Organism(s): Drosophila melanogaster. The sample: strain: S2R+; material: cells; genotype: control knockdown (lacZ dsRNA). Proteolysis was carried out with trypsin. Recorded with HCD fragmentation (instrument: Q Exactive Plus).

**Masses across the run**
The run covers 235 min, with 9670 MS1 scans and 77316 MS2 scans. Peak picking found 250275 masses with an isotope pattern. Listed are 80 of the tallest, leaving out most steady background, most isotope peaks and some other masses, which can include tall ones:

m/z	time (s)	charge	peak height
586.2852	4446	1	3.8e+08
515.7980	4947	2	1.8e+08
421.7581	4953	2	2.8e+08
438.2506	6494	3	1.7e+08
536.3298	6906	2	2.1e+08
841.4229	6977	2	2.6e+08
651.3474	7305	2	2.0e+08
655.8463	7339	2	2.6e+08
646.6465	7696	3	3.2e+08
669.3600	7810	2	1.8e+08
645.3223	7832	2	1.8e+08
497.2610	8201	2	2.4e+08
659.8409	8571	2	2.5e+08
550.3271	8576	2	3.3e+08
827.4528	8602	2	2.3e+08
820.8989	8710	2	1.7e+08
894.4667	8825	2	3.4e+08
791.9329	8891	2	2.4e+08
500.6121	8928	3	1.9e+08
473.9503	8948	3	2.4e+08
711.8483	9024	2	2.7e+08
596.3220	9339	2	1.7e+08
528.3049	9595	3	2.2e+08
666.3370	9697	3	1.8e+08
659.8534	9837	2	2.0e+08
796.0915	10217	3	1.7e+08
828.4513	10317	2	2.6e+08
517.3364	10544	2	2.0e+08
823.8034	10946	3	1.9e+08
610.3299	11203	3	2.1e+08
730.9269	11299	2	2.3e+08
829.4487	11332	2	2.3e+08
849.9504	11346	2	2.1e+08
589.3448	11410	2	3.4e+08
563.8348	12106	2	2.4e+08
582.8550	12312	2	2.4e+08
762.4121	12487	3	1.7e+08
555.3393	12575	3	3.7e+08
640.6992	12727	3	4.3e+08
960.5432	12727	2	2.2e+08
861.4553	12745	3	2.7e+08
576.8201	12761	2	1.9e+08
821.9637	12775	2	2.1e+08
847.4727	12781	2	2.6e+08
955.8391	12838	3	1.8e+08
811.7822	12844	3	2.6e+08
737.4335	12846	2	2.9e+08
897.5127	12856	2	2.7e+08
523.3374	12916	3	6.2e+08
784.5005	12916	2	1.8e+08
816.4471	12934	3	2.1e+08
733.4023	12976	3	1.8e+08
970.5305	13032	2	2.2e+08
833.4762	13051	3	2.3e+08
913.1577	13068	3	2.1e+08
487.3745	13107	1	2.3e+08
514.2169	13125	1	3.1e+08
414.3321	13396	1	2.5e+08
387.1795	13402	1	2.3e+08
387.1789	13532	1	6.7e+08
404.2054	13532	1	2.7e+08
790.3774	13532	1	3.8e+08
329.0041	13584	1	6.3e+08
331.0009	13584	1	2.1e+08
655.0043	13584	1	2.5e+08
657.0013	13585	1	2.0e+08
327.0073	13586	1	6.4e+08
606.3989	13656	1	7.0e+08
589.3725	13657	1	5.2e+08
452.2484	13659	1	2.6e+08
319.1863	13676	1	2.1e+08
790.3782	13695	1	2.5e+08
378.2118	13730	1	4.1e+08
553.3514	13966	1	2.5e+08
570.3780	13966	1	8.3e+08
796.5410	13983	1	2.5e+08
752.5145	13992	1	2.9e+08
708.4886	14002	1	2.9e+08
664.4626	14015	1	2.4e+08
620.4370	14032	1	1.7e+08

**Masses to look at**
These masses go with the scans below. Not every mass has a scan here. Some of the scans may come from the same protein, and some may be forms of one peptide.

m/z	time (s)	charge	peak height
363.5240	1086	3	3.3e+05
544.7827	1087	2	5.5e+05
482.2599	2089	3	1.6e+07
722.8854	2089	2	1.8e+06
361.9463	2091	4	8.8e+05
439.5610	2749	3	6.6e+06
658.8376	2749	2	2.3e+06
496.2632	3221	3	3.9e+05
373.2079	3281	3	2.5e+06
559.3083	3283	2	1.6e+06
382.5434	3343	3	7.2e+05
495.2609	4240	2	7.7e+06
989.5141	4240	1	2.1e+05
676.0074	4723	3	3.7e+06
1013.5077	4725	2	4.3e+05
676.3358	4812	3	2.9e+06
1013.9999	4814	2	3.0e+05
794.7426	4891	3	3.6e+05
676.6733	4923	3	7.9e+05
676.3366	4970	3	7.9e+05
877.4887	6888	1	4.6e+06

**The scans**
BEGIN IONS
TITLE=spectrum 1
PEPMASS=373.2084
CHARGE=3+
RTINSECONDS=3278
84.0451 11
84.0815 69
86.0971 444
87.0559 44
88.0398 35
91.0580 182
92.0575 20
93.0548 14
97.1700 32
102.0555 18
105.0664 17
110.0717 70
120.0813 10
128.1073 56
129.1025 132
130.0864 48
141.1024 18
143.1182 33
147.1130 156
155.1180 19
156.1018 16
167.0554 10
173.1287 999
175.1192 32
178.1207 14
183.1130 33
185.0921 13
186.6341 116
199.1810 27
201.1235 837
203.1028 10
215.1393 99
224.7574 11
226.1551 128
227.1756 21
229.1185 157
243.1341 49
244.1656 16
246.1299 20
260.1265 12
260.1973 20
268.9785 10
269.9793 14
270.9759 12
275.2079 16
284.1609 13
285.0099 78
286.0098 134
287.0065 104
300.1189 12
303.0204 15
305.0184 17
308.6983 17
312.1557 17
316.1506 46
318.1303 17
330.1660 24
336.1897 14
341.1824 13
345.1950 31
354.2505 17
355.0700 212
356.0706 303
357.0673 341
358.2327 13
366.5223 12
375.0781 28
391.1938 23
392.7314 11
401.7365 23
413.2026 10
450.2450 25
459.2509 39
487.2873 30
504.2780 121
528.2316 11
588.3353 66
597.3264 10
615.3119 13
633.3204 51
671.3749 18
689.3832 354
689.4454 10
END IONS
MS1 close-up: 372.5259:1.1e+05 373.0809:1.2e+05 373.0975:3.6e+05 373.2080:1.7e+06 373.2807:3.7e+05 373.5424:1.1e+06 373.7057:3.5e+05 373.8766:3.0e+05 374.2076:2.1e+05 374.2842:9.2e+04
What it could be: {"SIDITTDPKK": 0.99}
Source protein: A-kinase anchor protein 200 (Akap200, Q9VLL3)
Identified fragments: immonium K-NH3 = 84.0815; immonium L/I = 86.0971; immonium D = 88.0398; y1-H2O+ = 129.1025; y1-NH3+ = 130.0864; y1+ = 147.1130; a2+ = 173.1287; y3-NH3++ = 178.1207; b2-H2O+ = 183.1130; TT-H2O internal = 185.0921; y3++ = 186.6341; b2+ = 201.1235; TT internal = 203.1028; IT internal = 215.1393; PK internal = 226.1551; ID internal = 229.1185; y2+ = 275.2079; TTD-H2O internal = 300.1189; DIT-H2O internal = 312.1557; b3+ = 316.1506; TTD internal = 318.1303; DIT internal = 330.1660; y6-H2O++ = 336.1897; DPK internal = 341.1824; y6++ = 345.1950; y3-H2O+ = 354.2505; y7-H2O++ = 392.7314; y7++ = 401.7365; y8-H2O++ = 450.2450; y8++ = 459.2509; y4+ = 487.2873; y5+ = 588.3353; y6-H2O+ = 671.3749; y6+ = 689.3832

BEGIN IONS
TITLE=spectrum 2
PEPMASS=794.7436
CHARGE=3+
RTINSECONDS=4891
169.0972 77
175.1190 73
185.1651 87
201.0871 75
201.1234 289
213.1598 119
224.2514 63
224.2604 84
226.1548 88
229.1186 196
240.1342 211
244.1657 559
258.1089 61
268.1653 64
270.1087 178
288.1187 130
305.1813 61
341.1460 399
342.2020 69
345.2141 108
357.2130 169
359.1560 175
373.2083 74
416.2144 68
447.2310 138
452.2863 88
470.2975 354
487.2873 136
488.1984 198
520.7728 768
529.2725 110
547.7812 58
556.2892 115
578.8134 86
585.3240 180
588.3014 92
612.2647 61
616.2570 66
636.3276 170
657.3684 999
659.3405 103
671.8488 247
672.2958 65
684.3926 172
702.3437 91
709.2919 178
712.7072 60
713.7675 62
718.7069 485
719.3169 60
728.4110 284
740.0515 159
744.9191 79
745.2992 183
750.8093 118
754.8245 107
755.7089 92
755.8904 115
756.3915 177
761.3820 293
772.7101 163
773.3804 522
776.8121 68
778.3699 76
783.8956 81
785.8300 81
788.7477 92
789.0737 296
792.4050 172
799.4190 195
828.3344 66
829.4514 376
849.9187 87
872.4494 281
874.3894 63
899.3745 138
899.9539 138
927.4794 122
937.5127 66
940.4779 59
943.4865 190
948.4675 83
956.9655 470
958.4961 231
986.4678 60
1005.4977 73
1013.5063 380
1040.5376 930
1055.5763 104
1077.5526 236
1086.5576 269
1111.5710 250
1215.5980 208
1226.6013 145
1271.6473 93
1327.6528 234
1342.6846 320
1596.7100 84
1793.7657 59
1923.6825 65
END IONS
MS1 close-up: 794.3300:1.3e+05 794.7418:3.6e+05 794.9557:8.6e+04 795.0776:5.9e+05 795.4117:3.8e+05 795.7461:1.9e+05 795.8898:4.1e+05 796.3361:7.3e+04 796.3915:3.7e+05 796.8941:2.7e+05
What it could be: {"VEKIDVDQKTDAPAVNGDAATPK": 0.99}
Source protein: A-kinase anchor protein 200 (Akap200, Q9VLL3)
Identified fragments: AP internal = 169.0972; a2+ = 201.1234; y2-H2O+ = 226.1548; b2+ = 229.1186; APA internal = 240.1342; y2+ = 244.1657; DAA internal = 258.1089; PAV internal = 268.1653; TDA-H2O internal = 270.1087; TDA internal = 288.1187; y3+ = 345.2141; b3+ = 357.2130; DAAT internal = 359.1560; KTDA internal = 416.2144; b4-H2O+ = 452.2863; b4+ = 470.2975; y5+ = 487.2873; y11++ = 520.7728; y12-NH3++ = 547.7812; y12++ = 556.2892; b10++ = 578.8134; b5+ = 585.3240; b11++ = 636.3276; y7+ = 659.3405; b12++ = 671.8488; b6+ = 684.3926; y21+++ = 718.7069; b14++ = 755.8904; b14++ M+1 = 756.3915; y8+ = 773.3804; y16-NH3++ = 783.8956; p-NH3+++ = 789.0737; y16++ = 792.4050; b7+ = 799.4190; y17++ = 849.9187; y9+ = 872.4494; b8+ = 927.4794; y10+ = 943.4865; b18++ = 948.4675; y19++ = 956.9655; y20++ = 1013.5063; y11+ = 1040.5376; b9+ = 1055.5763; y21++ = 1077.5526; y12+ = 1111.5710; y13+ = 1226.6013; b11+ = 1271.6473; y14+ = 1327.6528; b12+ = 1342.6846

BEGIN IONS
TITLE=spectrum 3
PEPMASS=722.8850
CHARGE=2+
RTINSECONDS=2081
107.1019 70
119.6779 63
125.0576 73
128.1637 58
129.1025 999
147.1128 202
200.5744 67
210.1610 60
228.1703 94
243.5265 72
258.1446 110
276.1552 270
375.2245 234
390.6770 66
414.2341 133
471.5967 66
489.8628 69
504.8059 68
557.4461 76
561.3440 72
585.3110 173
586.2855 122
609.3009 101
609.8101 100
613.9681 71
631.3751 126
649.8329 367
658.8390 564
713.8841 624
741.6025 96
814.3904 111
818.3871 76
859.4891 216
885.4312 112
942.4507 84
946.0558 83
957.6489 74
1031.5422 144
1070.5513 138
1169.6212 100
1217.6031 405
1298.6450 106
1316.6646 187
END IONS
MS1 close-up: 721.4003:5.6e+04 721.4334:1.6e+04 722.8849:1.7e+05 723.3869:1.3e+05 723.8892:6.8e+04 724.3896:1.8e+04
What it could be: {"KVGEGDEVAGKVEK": 0.99}
Source protein: A-kinase anchor protein 200 (Akap200, Q9VLL3)
Identified fragments: y1-H2O+ = 129.1025; y1+ = 147.1128; b2-H2O+ = 210.1610; b2+ = 228.1703; y2-H2O+ = 258.1446; y2+ = 276.1552; y3+ = 375.2245; b4+ = 414.2341; b12++ = 585.3110; b6+ = 586.2855; y12++ = 609.3009; y6+ = 631.3751; b13++ = 649.8329; y13++ = 658.8390; p-H2O++ = 713.8841; b8+ = 814.3904; y8+ = 859.4891; b9+ = 885.4312; b10+ = 942.4507; y10+ = 1031.5422; b11+ = 1070.5513; b12+ = 1169.6212; y12+ = 1217.6031; b13+ = 1298.6450; y13+ = 1316.6646

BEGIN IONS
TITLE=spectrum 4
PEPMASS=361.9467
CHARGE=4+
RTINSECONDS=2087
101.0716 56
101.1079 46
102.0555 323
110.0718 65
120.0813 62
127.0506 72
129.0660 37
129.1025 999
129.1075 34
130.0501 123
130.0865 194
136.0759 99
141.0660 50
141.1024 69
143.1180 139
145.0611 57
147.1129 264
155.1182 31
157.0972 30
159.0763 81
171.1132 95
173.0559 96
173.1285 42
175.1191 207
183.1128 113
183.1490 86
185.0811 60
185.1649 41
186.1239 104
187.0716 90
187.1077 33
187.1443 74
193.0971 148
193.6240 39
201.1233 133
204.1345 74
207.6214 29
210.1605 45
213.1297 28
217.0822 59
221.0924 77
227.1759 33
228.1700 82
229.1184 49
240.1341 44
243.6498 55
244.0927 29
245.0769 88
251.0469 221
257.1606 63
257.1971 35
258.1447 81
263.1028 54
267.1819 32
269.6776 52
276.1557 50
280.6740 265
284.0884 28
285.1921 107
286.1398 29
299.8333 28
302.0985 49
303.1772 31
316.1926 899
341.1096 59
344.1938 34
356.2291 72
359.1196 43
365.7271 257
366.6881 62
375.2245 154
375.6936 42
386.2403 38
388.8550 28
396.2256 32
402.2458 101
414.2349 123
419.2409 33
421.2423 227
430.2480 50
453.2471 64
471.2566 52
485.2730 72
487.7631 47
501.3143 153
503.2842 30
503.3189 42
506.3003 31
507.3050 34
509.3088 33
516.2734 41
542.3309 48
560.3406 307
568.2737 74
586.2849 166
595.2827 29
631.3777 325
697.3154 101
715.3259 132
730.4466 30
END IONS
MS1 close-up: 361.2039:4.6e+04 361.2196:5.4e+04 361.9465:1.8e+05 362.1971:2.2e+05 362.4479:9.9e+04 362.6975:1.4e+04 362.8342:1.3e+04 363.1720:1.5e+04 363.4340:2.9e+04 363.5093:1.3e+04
Same neutral mass as scan 3, at another charge and at about the same time. Recurring here: scan 3's b2+, b4+, b6+, y1+, y2+, y3+ and y6+.
What it could be: {"KVGEGDEVAGKVEK": 0.99}
Source protein: A-kinase anchor protein 200 (Akap200, Q9VLL3)
Identified fragments: AG-CO internal = 101.0716; a1+ = 101.1079; immonium E = 102.0555; AG internal = 129.0660; y1-H2O+ = 129.1025; y1-NH3+ = 130.0865; VA-CO internal = 143.1180; GD-CO internal = 145.0611; y1+ = 147.1129; VG internal = 157.0972; GE-CO internal = 159.0763; VA internal = 171.1132; GD internal = 173.0559; GK internal = 186.1239; GE internal = 187.0716; EV-CO internal = 201.1233; b4++ = 207.6214; b2-H2O+ = 210.1605; DE-CO internal = 217.0822; b2+ = 228.1700; EV internal = 229.1184; y4-NH3++ = 243.6498; GEG internal = 244.0927; DE internal = 245.0769; AGK internal = 257.1606; a3+ = 257.1971; y2-H2O+ = 258.1447; b3-H2O+ = 267.1819; y2+ = 276.1557; y5++ = 280.6740; EGD-H2O internal = 284.0884; b3+ = 285.1921; VGE internal = 286.1398; EGD internal = 302.0985; y6++ = 316.1926; VAGK internal = 356.2291; GEGD internal = 359.1196; y7++ = 365.7271; y3+ = 375.2245; a4+ = 386.2403; b4-H2O+ = 396.2256; b4+ = 414.2349; y8-H2O++ = 421.2423; y8++ = 430.2480; b5-H2O+ = 453.2471; b5+ = 471.2566; y9++ = 487.7631; y4+ = 503.3189; y10++ = 516.2734; y5-H2O+ = 542.3309; y5+ = 560.3406; b6-H2O+ = 568.2737; b6+ = 586.2849; y6+ = 631.3777; b7-H2O+ = 697.3154; b7+ = 715.3259; y7+ = 730.4466

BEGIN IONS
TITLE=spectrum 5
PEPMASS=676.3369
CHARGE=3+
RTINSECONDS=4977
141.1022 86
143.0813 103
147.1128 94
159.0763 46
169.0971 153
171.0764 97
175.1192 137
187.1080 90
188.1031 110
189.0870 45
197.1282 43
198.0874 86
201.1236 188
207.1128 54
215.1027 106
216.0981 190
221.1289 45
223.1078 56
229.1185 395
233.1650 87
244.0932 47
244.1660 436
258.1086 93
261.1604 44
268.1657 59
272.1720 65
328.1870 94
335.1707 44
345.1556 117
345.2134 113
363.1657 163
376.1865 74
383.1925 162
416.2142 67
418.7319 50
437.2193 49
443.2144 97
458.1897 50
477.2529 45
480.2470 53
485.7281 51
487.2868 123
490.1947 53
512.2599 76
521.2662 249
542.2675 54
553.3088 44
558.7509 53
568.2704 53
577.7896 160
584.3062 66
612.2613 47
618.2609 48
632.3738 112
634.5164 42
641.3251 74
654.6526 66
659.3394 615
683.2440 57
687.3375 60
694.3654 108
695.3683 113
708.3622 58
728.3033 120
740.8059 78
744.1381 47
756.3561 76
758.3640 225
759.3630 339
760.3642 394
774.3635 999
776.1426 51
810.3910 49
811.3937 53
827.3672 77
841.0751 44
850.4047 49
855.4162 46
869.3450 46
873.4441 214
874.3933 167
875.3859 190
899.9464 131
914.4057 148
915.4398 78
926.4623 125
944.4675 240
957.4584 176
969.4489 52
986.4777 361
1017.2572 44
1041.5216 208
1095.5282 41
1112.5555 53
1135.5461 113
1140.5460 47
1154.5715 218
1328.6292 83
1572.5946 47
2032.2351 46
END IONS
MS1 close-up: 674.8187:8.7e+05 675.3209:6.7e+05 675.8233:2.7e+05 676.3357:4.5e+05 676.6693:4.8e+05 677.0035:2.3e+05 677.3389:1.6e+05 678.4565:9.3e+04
Against scan 2, the neutral mass is about 355.22 Da lighter. Shared peaks include that scan's y2+, y3+, y5+ and y7+. Shifted by that mass, divided by the ion's charge: scan 2's y21++ to 899.9464 (y18++ here).
What it could be: {"IDVDQKTDAPAVN[Deamidated]GDAATPK": 0.99}
Source protein: A-kinase anchor protein 200 (Akap200, Q9VLL3)
Identified fragments: AP-CO internal = 141.1022; AA internal = 143.0813; y1+ = 147.1128; AP internal = 169.0971; DV-CO internal = 187.1080; a2+ = 201.1236; DV internal = 215.1027; DQ-CO internal = 216.0981; b2+ = 229.1185; DQ internal = 244.0932; y2+ = 244.1660; DAA internal = 258.1086; PAV internal = 268.1657; b3+ = 328.1870; y3+ = 345.2134; PAVN[Deamidated] internal = 383.1925; KTDA internal = 416.2142; y9++ = 437.2193; b4+ = 443.2144; DVDQ internal = 458.1897; y5+ = 487.2868; y11-H2O++ = 512.2599; y11++ = 521.2662; b10++ = 542.2675; b11++ = 577.7896; y6-H2O+ = 584.3062; y7-H2O+ = 641.3251; y7+ = 659.3394; y8-H2O+ = 756.3561; y8+ = 774.3635; y17++ = 850.4047; y9-H2O+ = 855.4162; y18++ = 899.9464; b8+ = 915.4398; y10-H2O+ = 926.4623; y10+ = 944.4675; y19++ = 957.4584; b9-NH3+ = 969.4489; b9+ = 986.4777; y11+ = 1041.5216; y12-NH3+ = 1095.5282; y12+ = 1112.5555; b11+ = 1154.5715; y14+ = 1328.6292

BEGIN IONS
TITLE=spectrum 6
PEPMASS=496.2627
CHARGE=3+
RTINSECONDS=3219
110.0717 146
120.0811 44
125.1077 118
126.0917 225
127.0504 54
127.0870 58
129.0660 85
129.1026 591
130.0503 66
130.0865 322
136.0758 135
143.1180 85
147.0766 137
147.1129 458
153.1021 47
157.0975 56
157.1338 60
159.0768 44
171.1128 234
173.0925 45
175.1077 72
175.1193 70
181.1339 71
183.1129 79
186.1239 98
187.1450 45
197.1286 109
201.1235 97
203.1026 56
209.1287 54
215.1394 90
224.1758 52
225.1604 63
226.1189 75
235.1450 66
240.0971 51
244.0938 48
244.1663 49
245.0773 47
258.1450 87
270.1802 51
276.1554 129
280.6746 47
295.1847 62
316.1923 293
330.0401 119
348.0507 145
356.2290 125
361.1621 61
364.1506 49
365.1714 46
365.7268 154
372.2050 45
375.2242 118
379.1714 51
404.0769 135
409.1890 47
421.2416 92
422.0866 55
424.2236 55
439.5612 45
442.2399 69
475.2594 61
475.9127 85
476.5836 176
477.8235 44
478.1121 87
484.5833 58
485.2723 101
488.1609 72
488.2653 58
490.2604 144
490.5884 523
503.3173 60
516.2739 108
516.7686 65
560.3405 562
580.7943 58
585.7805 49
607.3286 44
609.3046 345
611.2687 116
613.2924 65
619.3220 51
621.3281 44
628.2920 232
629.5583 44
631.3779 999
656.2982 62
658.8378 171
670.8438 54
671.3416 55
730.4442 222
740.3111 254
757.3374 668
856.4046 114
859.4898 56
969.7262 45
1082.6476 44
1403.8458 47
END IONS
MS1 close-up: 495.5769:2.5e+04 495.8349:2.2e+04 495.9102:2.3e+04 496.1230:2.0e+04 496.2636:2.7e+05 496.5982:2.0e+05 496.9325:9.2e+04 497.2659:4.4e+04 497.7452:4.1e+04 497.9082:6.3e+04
Against scan 4, this peptide measures about 42.01 Da heavier. Shared peaks include scan 4's y4+, y5+, y5++, y6+, y6++, y7+, y7++ and y10++. Moved by the same mass: scan 4's b2+ to 270.1802, b6+ to 628.2920, b7+ to 757.3374.
What it could be: {"[Acetyl]-KVGEGDEVAGKVEK": 0.90}
Source protein: A-kinase anchor protein 200 (Akap200, Q9VLL3)
Identified fragments: AG internal = 129.0660; y1-H2O+ = 129.1026; y1-NH3+ = 130.0865; a1+ = 143.1180; y1+ = 147.1129; VG internal = 157.0975; b1+ = 171.1128; GK internal = 186.1239; GEG internal = 244.0938; DE internal = 245.0773; y2-H2O+ = 258.1450; b2+ = 270.1802; y2+ = 276.1554; y5++ = 280.6746; y6++ = 316.1923; VAGK internal = 356.2290; y7++ = 365.7268; y3+ = 375.2242; b7++ = 379.1714; y8-H2O++ = 421.2416; y13+++ = 439.5612; p-H2O+++ = 490.2604; p-NH3+++ = 490.5884; y4+ = 503.3173; y10++ = 516.2739; y5+ = 560.3405; y11++ = 580.7943; y12++ = 609.3046; b6-NH3+ = 611.2687; b6+ = 628.2920; y6+ = 631.3779; y13++ = 658.8378; b13++ = 670.8438; b13++ M+1 = 671.3416; y7+ = 730.4442; b7-NH3+ = 740.3111; b7+ = 757.3374; b8+ = 856.4046; y8+ = 859.4898

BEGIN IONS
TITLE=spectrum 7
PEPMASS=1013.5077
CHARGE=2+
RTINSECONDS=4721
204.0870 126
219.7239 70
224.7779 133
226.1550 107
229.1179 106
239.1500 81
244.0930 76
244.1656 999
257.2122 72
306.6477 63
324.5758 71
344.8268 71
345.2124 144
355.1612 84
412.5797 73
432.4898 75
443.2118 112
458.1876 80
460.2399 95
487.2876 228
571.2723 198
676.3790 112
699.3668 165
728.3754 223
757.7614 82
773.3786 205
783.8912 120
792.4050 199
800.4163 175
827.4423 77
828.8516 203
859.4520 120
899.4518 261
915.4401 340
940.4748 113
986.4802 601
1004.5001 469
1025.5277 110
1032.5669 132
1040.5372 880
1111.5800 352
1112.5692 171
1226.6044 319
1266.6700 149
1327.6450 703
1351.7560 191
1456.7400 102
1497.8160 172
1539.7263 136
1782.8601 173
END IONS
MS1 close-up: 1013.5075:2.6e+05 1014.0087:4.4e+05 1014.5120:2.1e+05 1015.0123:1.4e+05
Against scan 5, this peptide measures about 0.99 Da lighter. Shared peaks include scan 5's b2+, b4+, b8+, b9+, y2+, y3+ and y5+. Moved by the same mass, divided by the ion's charge: that scan's y8+ to 773.3786, y11+ to 1040.5372, y12+ to 1111.5800, y14+ to 1327.6450, y18++ to 899.4518.
What it could be: {"IDVDQKTDAPAVNGDAATPK": 0.99}
Source protein: A-kinase anchor protein 200 (Akap200, Q9VLL3)
Identified fragments: y2-H2O+ = 226.1550; b2+ = 229.1179; DQ internal = 244.0930; y2+ = 244.1656; y3+ = 345.2124; DAPA internal = 355.1612; b4+ = 443.2118; DVDQ internal = 458.1876; y5+ = 487.2876; b5+ = 571.2723; b6+ = 699.3668; y15++ = 728.3754; y8+ = 773.3786; y16-NH3++ = 783.8912; y16++ = 792.4050; b7+ = 800.4163; y18++ = 899.4518; b8+ = 915.4401; b9+ = 986.4802; p-H2O++ = 1004.5001; y11+ = 1040.5372; y12+ = 1111.5800; y13+ = 1226.6044; y14+ = 1327.6450; b15+ = 1539.7263; b18+ = 1782.8601

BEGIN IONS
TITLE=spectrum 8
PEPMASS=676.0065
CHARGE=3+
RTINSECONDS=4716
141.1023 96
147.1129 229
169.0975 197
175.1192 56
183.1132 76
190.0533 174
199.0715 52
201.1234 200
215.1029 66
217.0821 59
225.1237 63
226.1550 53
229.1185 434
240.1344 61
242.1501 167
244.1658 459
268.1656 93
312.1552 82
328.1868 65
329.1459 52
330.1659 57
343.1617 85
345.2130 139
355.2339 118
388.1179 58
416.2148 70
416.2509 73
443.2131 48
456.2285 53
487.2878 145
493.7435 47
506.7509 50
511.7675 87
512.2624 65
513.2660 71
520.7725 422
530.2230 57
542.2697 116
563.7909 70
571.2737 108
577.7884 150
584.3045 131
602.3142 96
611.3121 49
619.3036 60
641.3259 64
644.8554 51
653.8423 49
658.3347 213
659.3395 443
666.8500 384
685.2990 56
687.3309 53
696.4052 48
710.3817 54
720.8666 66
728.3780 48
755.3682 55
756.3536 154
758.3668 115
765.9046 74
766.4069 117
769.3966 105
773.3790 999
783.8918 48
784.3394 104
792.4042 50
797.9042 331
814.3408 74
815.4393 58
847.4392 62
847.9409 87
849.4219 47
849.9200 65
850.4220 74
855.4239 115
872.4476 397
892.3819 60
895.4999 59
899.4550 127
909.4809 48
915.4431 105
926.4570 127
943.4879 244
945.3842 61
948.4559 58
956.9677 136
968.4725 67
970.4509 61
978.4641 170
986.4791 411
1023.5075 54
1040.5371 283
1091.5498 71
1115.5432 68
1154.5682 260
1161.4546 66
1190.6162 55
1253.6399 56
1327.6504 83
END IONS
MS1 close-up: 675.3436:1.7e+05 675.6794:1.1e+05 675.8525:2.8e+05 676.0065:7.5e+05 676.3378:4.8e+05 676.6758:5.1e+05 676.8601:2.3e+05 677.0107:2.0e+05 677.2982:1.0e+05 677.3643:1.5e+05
Same neutral mass as scan 7, at another charge and at about the same time. The peaks in common include that scan's y3+, y5+, y8+, y11+, y14+, y15++, y16++ and y18++.
What it could be: {"IDVDQKTDAPAVNGDAATPK": 0.99}
Source protein: A-kinase anchor protein 200 (Akap200, Q9VLL3)
Identified fragments: AP-CO internal = 141.1023; y1+ = 147.1129; AP internal = 169.0975; TD-H2O internal = 199.0715; a2+ = 201.1234; DV internal = 215.1029; TD internal = 217.0821; y2-H2O+ = 226.1550; b2+ = 229.1185; APA internal = 240.1344; y2+ = 244.1658; PAV internal = 268.1656; b3+ = 328.1868; VDQ internal = 343.1617; y3+ = 345.2130; KTDA internal = 416.2148; y4+ = 416.2509; b4+ = 443.2131; y5+ = 487.2878; b9++ = 493.7435; y11-H2O++ = 511.7675; y11-NH3++ = 512.2624; y11++ = 520.7725; b10++ = 542.2697; b5+ = 571.2737; b11++ = 577.7884; y6-H2O+ = 584.3045; y6+ = 602.3142; y7-H2O+ = 641.3259; y7+ = 659.3395; y15++ = 728.3780; y8-H2O+ = 755.3682; y8-NH3+ = 756.3536; y8+ = 773.3790; y16-NH3++ = 783.8918; y16++ = 792.4042; y17++ = 849.9200; y17++ M+1 = 850.4220; y9-NH3+ = 855.4239; y9+ = 872.4476; y18++ = 899.4550; b8+ = 915.4431; y10-NH3+ = 926.4570; y10+ = 943.4879; y19-NH3++ = 948.4559; y19++ = 956.9677; b9-H2O+ = 968.4725; b9+ = 986.4791; y11-NH3+ = 1023.5075; y11+ = 1040.5371; b11+ = 1154.5682; b12+ = 1253.6399; y14+ = 1327.6504

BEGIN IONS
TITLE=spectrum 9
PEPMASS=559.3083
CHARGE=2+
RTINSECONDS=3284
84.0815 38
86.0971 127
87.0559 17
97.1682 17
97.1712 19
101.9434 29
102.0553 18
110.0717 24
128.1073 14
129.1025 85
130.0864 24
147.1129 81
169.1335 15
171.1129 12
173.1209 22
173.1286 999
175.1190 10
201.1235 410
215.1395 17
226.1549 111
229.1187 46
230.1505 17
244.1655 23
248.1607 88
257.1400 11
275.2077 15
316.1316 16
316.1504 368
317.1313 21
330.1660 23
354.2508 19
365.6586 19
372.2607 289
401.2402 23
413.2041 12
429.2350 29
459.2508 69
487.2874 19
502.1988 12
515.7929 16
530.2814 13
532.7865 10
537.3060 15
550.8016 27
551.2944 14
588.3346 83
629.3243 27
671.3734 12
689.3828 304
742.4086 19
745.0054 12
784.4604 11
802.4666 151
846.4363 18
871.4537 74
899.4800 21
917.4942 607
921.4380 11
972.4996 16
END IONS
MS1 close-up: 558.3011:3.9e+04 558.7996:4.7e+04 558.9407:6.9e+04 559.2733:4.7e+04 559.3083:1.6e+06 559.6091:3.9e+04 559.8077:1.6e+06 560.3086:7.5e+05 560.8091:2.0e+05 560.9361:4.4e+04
Same neutral mass as scan 1, in a different charge state and at about the same time. Shared peaks include scan 1's b2+, b3+, y1+, y2+, y4+, y5+, y6+ and y8++.
What it could be: {"SIDITTDPKK": 0.99}
Source protein: A-kinase anchor protein 200 (Akap200, Q9VLL3)
Identified fragments: immonium K-NH3 = 84.0815; immonium L/I = 86.0971; y1-H2O+ = 129.1025; y1-NH3+ = 130.0864; y1+ = 147.1129; a2+ = 173.1286; b2+ = 201.1235; IT internal = 215.1395; PK internal = 226.1549; ID internal = 229.1187; y2+ = 275.2077; b3+ = 316.1504; DIT internal = 330.1660; y3-H2O+ = 354.2508; y3+ = 372.2607; a4+ = 401.2402; b4+ = 429.2350; y8++ = 459.2508; y4+ = 487.2874; y9++ = 515.7929; b5+ = 530.2814; y5+ = 588.3346; y6-H2O+ = 671.3734; y6+ = 689.3828; y7-H2O+ = 784.4604; y7+ = 802.4666; y8-H2O+ = 899.4800; y8+ = 917.4942
Probable co-eluting peptide: RTEIELETK (2+, m/z 559.81): y2+ = 248.1607; b5+ = 629.3243; b6+ = 742.4086; b7+ = 871.4537; b8+ = 972.4996

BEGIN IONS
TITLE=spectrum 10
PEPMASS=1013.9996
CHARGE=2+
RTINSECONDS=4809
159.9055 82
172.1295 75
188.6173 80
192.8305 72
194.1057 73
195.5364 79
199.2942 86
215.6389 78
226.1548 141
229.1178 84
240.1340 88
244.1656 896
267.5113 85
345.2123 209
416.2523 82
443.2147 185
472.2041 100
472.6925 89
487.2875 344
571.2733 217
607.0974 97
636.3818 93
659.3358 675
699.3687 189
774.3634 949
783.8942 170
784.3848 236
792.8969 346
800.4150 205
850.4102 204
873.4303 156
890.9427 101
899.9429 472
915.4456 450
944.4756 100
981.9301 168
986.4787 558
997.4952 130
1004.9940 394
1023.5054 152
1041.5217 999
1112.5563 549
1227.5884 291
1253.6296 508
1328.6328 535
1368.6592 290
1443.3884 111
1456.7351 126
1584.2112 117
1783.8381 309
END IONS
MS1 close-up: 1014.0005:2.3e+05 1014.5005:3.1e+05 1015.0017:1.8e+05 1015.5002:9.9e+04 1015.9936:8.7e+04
The same neutral mass as scan 5, at another charge, but 3 min earlier. The peaks in common include scan 5's y7+, y8+, y10+, y11+, y12+, y14+, y17++ and y18++.
What it could be: {"IDVDQKTDAPAVN[Deamidated]GDAATPK": 0.99}
Source protein: A-kinase anchor protein 200 (Akap200, Q9VLL3)
Identified fragments: y2-H2O+ = 226.1548; b2+ = 229.1178; APA internal = 240.1340; y2+ = 244.1656; y3+ = 345.2123; y4+ = 416.2523; b4+ = 443.2147; y5+ = 487.2875; b5+ = 571.2733; y7+ = 659.3358; b6+ = 699.3687; y8+ = 774.3634; y16-H2O++ = 783.8942; y16-NH3++ = 784.3848; y16++ = 792.8969; b7+ = 800.4150; y17++ = 850.4102; y9+ = 873.4303; y18-H2O++ = 890.9427; y18++ = 899.9429; b8+ = 915.4456; y10+ = 944.4756; b9+ = 986.4787; p-H2O++ = 1004.9940; y11-H2O+ = 1023.5054; y11+ = 1041.5217; y12+ = 1112.5563; y13+ = 1227.5884; b12+ = 1253.6296; y14+ = 1328.6328; b13+ = 1368.6592; y15+ = 1456.7351; b18+ = 1783.8381

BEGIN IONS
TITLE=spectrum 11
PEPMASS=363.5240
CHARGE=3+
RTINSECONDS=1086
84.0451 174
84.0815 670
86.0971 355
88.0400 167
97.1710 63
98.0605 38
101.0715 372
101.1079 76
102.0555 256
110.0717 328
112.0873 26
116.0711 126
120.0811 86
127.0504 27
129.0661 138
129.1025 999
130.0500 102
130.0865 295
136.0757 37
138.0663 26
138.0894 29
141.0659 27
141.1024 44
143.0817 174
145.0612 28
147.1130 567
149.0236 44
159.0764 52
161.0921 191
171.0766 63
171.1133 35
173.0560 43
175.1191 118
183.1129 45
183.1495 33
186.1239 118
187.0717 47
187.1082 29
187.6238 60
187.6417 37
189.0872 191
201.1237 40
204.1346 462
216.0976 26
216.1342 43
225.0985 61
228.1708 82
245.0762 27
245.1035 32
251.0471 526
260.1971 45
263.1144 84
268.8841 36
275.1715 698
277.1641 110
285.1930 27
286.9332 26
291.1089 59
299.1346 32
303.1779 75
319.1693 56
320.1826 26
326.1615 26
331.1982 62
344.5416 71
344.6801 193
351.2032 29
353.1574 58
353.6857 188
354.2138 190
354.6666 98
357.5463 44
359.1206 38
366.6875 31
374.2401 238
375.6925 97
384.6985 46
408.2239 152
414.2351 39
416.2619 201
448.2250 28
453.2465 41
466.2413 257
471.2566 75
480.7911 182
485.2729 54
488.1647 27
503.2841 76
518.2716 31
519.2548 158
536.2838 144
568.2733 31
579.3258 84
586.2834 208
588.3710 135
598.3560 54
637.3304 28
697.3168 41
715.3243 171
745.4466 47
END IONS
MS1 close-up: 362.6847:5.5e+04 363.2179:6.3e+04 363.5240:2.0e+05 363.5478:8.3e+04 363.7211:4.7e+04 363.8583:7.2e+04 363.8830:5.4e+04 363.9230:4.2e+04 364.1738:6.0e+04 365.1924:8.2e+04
Relative to scan 3, this peptide measures about 356.21 Da lighter. Shared peaks include that scan's b2+, b4+, b6+ and y1+. Moved by the same mass: that scan's y6+ to 275.1715 (y3+ here), y8+ to 503.2841 (y5+ here).
What it could be: {"KVGEGDEVAGK": 0.99}
Source protein: A-kinase anchor protein 200 (Akap200, Q9VLL3)
Identified fragments: immonium E-H2O = 84.0451; immonium K-NH3 = 84.0815; immonium D = 88.0400; a1+ = 101.1079; immonium E = 102.0555; y1-H2O+ = 129.1025; y1-NH3+ = 130.0865; y3++ = 138.0894; y1+ = 147.1130; y2-H2O+ = 186.1239; y2-NH3+ = 187.1082; y4++ = 187.6238; y2+ = 204.1346; b2+ = 228.1708; y3+ = 275.1715; b3+ = 285.1930; GEGD internal = 359.1206; y4+ = 374.2401; b4+ = 414.2351; b5-H2O+ = 453.2465; b5+ = 471.2566; y5-H2O+ = 485.2729; y5+ = 503.2841; b6-H2O+ = 568.2733; b6+ = 586.2834; b7-H2O+ = 697.3168; b7+ = 715.3243

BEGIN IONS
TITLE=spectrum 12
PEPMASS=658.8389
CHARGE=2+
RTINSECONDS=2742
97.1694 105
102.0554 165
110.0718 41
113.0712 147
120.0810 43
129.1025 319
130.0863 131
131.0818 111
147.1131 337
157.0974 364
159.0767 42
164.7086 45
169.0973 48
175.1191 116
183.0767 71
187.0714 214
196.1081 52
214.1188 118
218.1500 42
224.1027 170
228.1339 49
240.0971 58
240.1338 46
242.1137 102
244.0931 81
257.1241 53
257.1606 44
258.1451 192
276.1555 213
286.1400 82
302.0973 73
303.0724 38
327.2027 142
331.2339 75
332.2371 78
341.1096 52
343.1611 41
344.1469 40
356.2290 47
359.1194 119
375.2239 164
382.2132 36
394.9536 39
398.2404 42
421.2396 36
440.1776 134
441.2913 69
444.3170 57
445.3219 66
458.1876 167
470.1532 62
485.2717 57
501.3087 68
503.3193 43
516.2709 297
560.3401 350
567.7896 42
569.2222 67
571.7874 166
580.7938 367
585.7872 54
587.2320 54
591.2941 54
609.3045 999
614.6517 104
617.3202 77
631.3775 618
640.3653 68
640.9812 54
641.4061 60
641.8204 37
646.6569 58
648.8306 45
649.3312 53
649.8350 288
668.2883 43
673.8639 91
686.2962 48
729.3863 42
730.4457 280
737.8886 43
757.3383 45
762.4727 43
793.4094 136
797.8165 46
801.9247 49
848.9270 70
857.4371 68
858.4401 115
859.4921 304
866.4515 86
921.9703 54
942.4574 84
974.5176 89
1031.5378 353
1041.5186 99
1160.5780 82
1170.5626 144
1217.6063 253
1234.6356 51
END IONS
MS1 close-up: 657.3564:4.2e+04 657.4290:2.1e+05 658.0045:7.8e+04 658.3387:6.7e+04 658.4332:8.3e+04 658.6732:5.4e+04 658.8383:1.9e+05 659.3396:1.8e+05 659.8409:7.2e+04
Against scan 3, the neutral mass is about 128.09 Da lighter. The peaks in common include scan 3's y1+, y2+, y3+, y6+, y8+, y10+, y12+ and y12++. Shifted by that mass: scan 3's b4+ to 286.1400 (b3+ here), b6+ to 458.1876 (b5+ here), b8+ to 686.2962 (b7+ here), b9+ to 757.3383 (b8+ here), b11+ to 942.4574 (b10+ here).
What it could be: {"VGEGDEVAGKVEK": 0.99}
Source protein: A-kinase anchor protein 200 (Akap200, Q9VLL3)
Identified fragments: immonium E = 102.0554; a2+ = 129.1025; y1-NH3+ = 130.0863; y1+ = 147.1131; b2+ = 157.0974; GE-CO internal = 159.0767; GE internal = 187.0714; VAG internal = 228.1339; GEG internal = 244.0931; AGK internal = 257.1606; a3+ = 258.1451; y2+ = 276.1555; b3+ = 286.1400; EGD internal = 302.0973; b4+ = 343.1611; DEV internal = 344.1469; VAGK internal = 356.2290; GEGD internal = 359.1194; y3+ = 375.2239; y8-H2O++ = 421.2396; b5-H2O+ = 440.1776; b5+ = 458.1876; y4+ = 503.3193; y10++ = 516.2709; y5+ = 560.3401; b6-H2O+ = 569.2222; y11-H2O++ = 571.7874; y11++ = 580.7938; b12++ = 585.7872; b6+ = 587.2320; y12++ = 609.3045; y6+ = 631.3775; p-H2O++ = 649.8350; b7-H2O+ = 668.2883; b7+ = 686.2962; y7+ = 730.4457; b8+ = 757.3383; y8+ = 859.4921; b10+ = 942.4574; y9+ = 974.5176; y10+ = 1031.5378; b11+ = 1041.5186; y11+ = 1160.5780; b12+ = 1170.5626; y12+ = 1217.6063

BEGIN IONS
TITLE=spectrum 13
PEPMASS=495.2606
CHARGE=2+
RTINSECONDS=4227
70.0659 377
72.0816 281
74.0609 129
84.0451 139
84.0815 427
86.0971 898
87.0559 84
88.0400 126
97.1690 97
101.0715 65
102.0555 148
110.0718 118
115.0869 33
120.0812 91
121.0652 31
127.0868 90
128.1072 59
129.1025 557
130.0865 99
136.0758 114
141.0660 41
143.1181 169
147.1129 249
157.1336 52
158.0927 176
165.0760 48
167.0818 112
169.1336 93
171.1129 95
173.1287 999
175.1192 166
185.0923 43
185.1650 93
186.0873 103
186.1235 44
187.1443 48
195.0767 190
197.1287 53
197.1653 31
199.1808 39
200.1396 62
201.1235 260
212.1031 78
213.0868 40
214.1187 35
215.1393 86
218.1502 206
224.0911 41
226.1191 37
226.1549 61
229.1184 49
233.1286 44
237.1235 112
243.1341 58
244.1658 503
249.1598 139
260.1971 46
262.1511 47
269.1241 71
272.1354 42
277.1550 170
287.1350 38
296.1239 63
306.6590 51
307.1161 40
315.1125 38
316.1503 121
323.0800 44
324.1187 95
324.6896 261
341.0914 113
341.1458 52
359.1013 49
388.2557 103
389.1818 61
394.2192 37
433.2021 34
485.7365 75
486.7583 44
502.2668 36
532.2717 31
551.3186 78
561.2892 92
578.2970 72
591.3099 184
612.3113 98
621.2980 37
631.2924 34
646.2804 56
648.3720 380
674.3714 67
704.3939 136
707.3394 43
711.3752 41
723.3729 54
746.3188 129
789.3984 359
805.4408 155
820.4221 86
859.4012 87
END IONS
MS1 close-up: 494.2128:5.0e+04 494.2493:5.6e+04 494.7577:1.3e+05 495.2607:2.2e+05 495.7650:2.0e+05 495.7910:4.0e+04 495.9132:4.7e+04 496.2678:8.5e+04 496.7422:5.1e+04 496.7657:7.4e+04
Relative to scan 9, this peptide measures about 128.10 Da lighter. Recurring here: scan 9's b2+, b3+ and y1+. Moved by the same mass: scan 9's y3+ to 244.1658 (y2+ here), y6+ to 561.2892 (y5+ here), y7+ to 674.3714 (y6+ here), y8+ to 789.3984 (y7+ here).
What it could be: {"SIDITTDPK": 0.98}
Source protein: A-kinase anchor protein 200 (Akap200, Q9VLL3)
Identified fragments: immonium P = 70.0659; immonium T = 74.0609; immonium K-NH3 = 84.0815; immonium L/I = 86.0971; immonium D = 88.0400; y1-H2O+ = 129.1025; y1-NH3+ = 130.0865; y1+ = 147.1129; a2+ = 173.1287; b2+ = 201.1235; y2-H2O+ = 226.1549; y2+ = 244.1658; b3+ = 316.1503; y5+ = 561.2892; y6+ = 674.3714; y7+ = 789.3984

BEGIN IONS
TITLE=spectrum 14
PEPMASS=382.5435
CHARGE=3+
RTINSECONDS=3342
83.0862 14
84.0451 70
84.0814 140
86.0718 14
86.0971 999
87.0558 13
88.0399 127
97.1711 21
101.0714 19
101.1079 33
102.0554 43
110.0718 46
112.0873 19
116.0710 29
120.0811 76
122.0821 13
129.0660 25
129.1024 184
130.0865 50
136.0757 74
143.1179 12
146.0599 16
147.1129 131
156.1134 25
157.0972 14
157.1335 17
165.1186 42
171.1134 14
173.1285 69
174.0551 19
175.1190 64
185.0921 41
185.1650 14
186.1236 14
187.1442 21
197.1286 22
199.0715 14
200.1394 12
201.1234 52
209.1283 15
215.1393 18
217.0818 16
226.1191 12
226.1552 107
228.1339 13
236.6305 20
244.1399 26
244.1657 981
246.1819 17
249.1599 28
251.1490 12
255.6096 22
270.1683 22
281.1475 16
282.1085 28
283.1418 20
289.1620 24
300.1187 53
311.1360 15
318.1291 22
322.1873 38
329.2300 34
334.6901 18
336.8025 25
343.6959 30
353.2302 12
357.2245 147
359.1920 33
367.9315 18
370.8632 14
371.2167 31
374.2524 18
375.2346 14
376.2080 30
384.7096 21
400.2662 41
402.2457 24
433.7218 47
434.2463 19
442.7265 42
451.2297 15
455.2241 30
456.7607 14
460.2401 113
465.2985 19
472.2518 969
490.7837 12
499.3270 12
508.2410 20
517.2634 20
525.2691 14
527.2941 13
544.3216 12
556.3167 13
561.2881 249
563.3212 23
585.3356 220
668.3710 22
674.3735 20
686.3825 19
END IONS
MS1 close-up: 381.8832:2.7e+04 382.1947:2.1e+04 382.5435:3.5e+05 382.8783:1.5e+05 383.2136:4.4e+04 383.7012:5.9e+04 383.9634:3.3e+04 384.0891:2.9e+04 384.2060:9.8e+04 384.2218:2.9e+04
Relative to scan 13, this peptide measures about 156.10 Da heavier. The peaks in common include scan 13's y1+, y2+, y5+ and y6+. Shifted by that mass: scan 13's b2+ to 357.2245 (b3+ here), b3+ to 472.2518 (b4+ here).
What it could be: {"RSIDITTDPK": 0.99}
Source protein: A-kinase anchor protein 200 (Akap200, Q9VLL3)
Identified fragments: immonium K-NH3 = 84.0814; immonium L/I = 86.0971; immonium D = 88.0399; immonium K = 101.1079; immonium R-NH3 = 112.0873; y1-H2O+ = 129.1024; y1-NH3+ = 130.0865; y1+ = 147.1129; SI-CO internal = 173.1285; IT-CO internal = 187.1442; IT-H2O internal = 197.1286; TD-H2O internal = 199.0715; SI internal = 201.1234; IT internal = 215.1393; TD internal = 217.0818; y2-H2O+ = 226.1552; b4++ = 236.6305; b2+ = 244.1399; y2+ = 244.1657; y5++ = 281.1475; TTD-H2O internal = 300.1187; TTD internal = 318.1291; a3+ = 329.2300; b6-H2O++ = 334.6901; b6++ = 343.6959; b3+ = 357.2245; y3+ = 359.1920; b8-H2O++ = 442.7265; b4-NH3+ = 455.2241; y4+ = 460.2401; b4+ = 472.2518; y5+ = 561.2881; b5+ = 585.3356; b6-H2O+ = 668.3710; y6+ = 674.3735; b6+ = 686.3825

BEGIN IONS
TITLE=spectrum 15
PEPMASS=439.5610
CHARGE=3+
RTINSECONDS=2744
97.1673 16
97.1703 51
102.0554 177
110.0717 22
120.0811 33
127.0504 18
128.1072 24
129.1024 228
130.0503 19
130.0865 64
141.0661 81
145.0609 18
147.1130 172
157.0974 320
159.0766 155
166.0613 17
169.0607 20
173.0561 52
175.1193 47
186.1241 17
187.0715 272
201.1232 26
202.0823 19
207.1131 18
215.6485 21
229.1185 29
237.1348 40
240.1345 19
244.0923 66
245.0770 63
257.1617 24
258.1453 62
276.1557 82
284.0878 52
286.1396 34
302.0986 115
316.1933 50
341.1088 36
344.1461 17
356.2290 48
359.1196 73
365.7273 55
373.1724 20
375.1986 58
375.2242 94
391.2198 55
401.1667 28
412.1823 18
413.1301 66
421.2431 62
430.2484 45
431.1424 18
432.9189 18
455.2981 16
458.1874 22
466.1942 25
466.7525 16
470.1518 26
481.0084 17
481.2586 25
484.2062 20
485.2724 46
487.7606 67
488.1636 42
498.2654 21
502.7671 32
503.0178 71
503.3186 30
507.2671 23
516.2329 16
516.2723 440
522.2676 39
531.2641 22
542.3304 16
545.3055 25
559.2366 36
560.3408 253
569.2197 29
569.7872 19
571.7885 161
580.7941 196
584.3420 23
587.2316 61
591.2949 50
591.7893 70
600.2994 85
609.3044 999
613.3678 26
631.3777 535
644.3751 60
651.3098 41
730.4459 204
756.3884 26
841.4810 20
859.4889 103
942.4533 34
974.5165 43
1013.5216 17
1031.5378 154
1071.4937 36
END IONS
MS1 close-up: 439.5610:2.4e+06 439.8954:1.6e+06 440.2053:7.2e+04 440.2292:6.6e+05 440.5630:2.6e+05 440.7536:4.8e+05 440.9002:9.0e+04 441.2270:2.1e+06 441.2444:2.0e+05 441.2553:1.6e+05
The same neutral mass as scan 12, in a different charge state and at about the same time. Recurring here: scan 12's y6+, y7+, y8+, y9+, y10+, y10++, y11++ and y12++.
What it could be: {"VGEGDEVAGKVEK": 0.99}
Source protein: A-kinase anchor protein 200 (Akap200, Q9VLL3)
Identified fragments: immonium E = 102.0554; a2+ = 129.1024; y1-NH3+ = 130.0865; GD-CO internal = 145.0609; y1+ = 147.1130; b2+ = 157.0974; GE-CO internal = 159.0766; GE-H2O internal = 169.0607; GD internal = 173.0561; GK internal = 186.1241; GE internal = 187.0715; EV-CO internal = 201.1232; EV internal = 229.1185; GEG internal = 244.0923; DE internal = 245.0770; AGK internal = 257.1617; a3+ = 258.1453; y2+ = 276.1557; EGD-H2O internal = 284.0878; b3+ = 286.1396; EGD internal = 302.0986; y6++ = 316.1933; DEV internal = 344.1461; VAGK internal = 356.2290; GEGD internal = 359.1196; y7++ = 365.7273; y3+ = 375.2242; GDEV internal = 401.1667; y8-H2O++ = 421.2431; y8++ = 430.2484; EGDE internal = 431.1424; b5+ = 458.1874; y9++ = 487.7606; y4+ = 503.3186; y10-H2O++ = 507.2671; y10++ = 516.2723; y5-H2O+ = 542.3304; a6+ = 559.2366; y5+ = 560.3408; b6-H2O+ = 569.2197; y11-H2O++ = 571.7885; y11++ = 580.7941; b6+ = 587.2316; y12-H2O++ = 600.2994; y12++ = 609.3044; y6-H2O+ = 613.3678; y6+ = 631.3777; y7+ = 730.4459; y8-H2O+ = 841.4810; y8+ = 859.4889; b10+ = 942.4533; y9+ = 974.5165; y10-H2O+ = 1013.5216; y10+ = 1031.5378

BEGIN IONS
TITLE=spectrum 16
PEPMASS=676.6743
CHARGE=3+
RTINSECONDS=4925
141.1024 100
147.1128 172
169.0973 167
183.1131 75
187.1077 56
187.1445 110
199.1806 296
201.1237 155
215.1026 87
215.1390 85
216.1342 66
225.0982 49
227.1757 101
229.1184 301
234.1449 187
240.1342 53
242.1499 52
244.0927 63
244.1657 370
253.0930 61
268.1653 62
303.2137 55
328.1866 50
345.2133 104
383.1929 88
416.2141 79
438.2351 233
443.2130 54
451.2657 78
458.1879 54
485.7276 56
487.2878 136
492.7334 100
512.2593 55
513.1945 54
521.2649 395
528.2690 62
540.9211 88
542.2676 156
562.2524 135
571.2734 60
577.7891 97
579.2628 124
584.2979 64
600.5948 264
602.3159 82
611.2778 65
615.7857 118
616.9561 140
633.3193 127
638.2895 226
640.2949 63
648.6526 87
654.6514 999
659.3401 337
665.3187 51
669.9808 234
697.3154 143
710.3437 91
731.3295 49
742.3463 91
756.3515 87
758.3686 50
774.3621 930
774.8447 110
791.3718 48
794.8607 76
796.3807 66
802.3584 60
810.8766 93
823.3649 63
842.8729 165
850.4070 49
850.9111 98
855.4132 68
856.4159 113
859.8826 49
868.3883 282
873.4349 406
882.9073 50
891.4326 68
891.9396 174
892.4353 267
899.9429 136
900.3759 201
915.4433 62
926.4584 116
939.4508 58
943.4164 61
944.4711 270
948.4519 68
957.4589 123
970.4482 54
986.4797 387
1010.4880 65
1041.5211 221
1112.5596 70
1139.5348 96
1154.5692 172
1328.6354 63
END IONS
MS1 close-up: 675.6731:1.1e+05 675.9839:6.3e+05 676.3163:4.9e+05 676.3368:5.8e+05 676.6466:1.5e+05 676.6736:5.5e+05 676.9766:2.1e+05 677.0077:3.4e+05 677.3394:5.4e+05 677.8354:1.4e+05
What it could be: {"IDVDQKTDAPAVN[Deamidated]GDAATPK with an M+1 precursor": 0.90}
Source protein: A-kinase anchor protein 200 (Akap200, Q9VLL3)
Identified fragments: AP-CO internal = 141.1024; y1+ = 147.1128; AP internal = 169.0973; DV-CO internal = 187.1077; a2+ = 201.1237; DV internal = 215.1026; b2+ = 229.1184; APA internal = 240.1342; DQ internal = 244.0927; y2+ = 244.1657; PAV internal = 268.1653; b3+ = 328.1866; y3+ = 345.2133; PAVN[Deamidated] internal = 383.1929; KTDA internal = 416.2141; b4+ = 443.2130; DVDQ internal = 458.1879; y5+ = 487.2878; y11-H2O++ = 512.2593; y11++ = 521.2649; b10++ = 542.2676; b5+ = 571.2734; b11++ = 577.7891; y6+ = 602.3159; y7+ = 659.3401; y8-H2O+ = 756.3515; y8+ = 774.3621; y17++ = 850.4070; y17++ M+1 = 850.9111; y9-H2O+ = 855.4132; y9-H2O+ M+1 = 856.4159; y9+ = 873.4349; y18-NH3++ = 891.4326; y18-NH3++ M+1 = 891.9396; y18-NH3++ M+2 = 892.4353; y18++ = 899.9429; b8+ = 915.4433; y10-H2O+ = 926.4584; y10+ = 944.4711; y19-H2O++ = 948.4519; y19++ = 957.4589; b9+ = 986.4797; y11+ = 1041.5211; y12+ = 1112.5596; b11+ = 1154.5692; y14+ = 1328.6354

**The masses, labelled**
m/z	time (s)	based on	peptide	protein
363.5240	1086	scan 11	KVGEGDEVAGK	Akap200
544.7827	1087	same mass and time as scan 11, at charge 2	KVGEGDEVAGK	Akap200
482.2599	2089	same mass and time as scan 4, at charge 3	KVGEGDEVAGKVEK	Akap200
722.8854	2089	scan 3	KVGEGDEVAGKVEK	Akap200
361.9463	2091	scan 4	KVGEGDEVAGKVEK	Akap200
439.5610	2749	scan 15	VGEGDEVAGKVEK	Akap200
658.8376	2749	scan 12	VGEGDEVAGKVEK	Akap200
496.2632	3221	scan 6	[Acetyl]-KVGEGDEVAGKVEK	Akap200
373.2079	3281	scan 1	SIDITTDPKK	Akap200
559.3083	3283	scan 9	SIDITTDPKK	Akap200
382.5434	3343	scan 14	RSIDITTDPK	Akap200
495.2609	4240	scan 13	SIDITTDPK	Akap200
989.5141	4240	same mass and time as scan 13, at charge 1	SIDITTDPK	Akap200
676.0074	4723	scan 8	IDVDQKTDAPAVNGDAATPK	Akap200
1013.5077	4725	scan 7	IDVDQKTDAPAVNGDAATPK	Akap200
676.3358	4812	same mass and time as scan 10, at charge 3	IDVDQKTDAPAVN[Deamidated]GDAATPK	Akap200
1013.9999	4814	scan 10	IDVDQKTDAPAVN[Deamidated]GDAATPK	Akap200
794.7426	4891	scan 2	VEKIDVDQKTDAPAVNGDAATPK	Akap200
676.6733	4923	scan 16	IDVDQKTDAPAVN[Deamidated]GDAATPK with an M+1 precursor	Akap200
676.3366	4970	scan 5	IDVDQKTDAPAVN[Deamidated]GDAATPK	Akap200
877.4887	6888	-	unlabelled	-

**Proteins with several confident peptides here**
- Scans 1, 2, 3, 4, 5, 6, 7, 8, 9, 10, 11, 12, 13, 14, 15 and 16: 8 peptides of A-kinase anchor protein 200 (Akap200, Q9VLL3). These scans cover residues 8-51 of its 753 residues.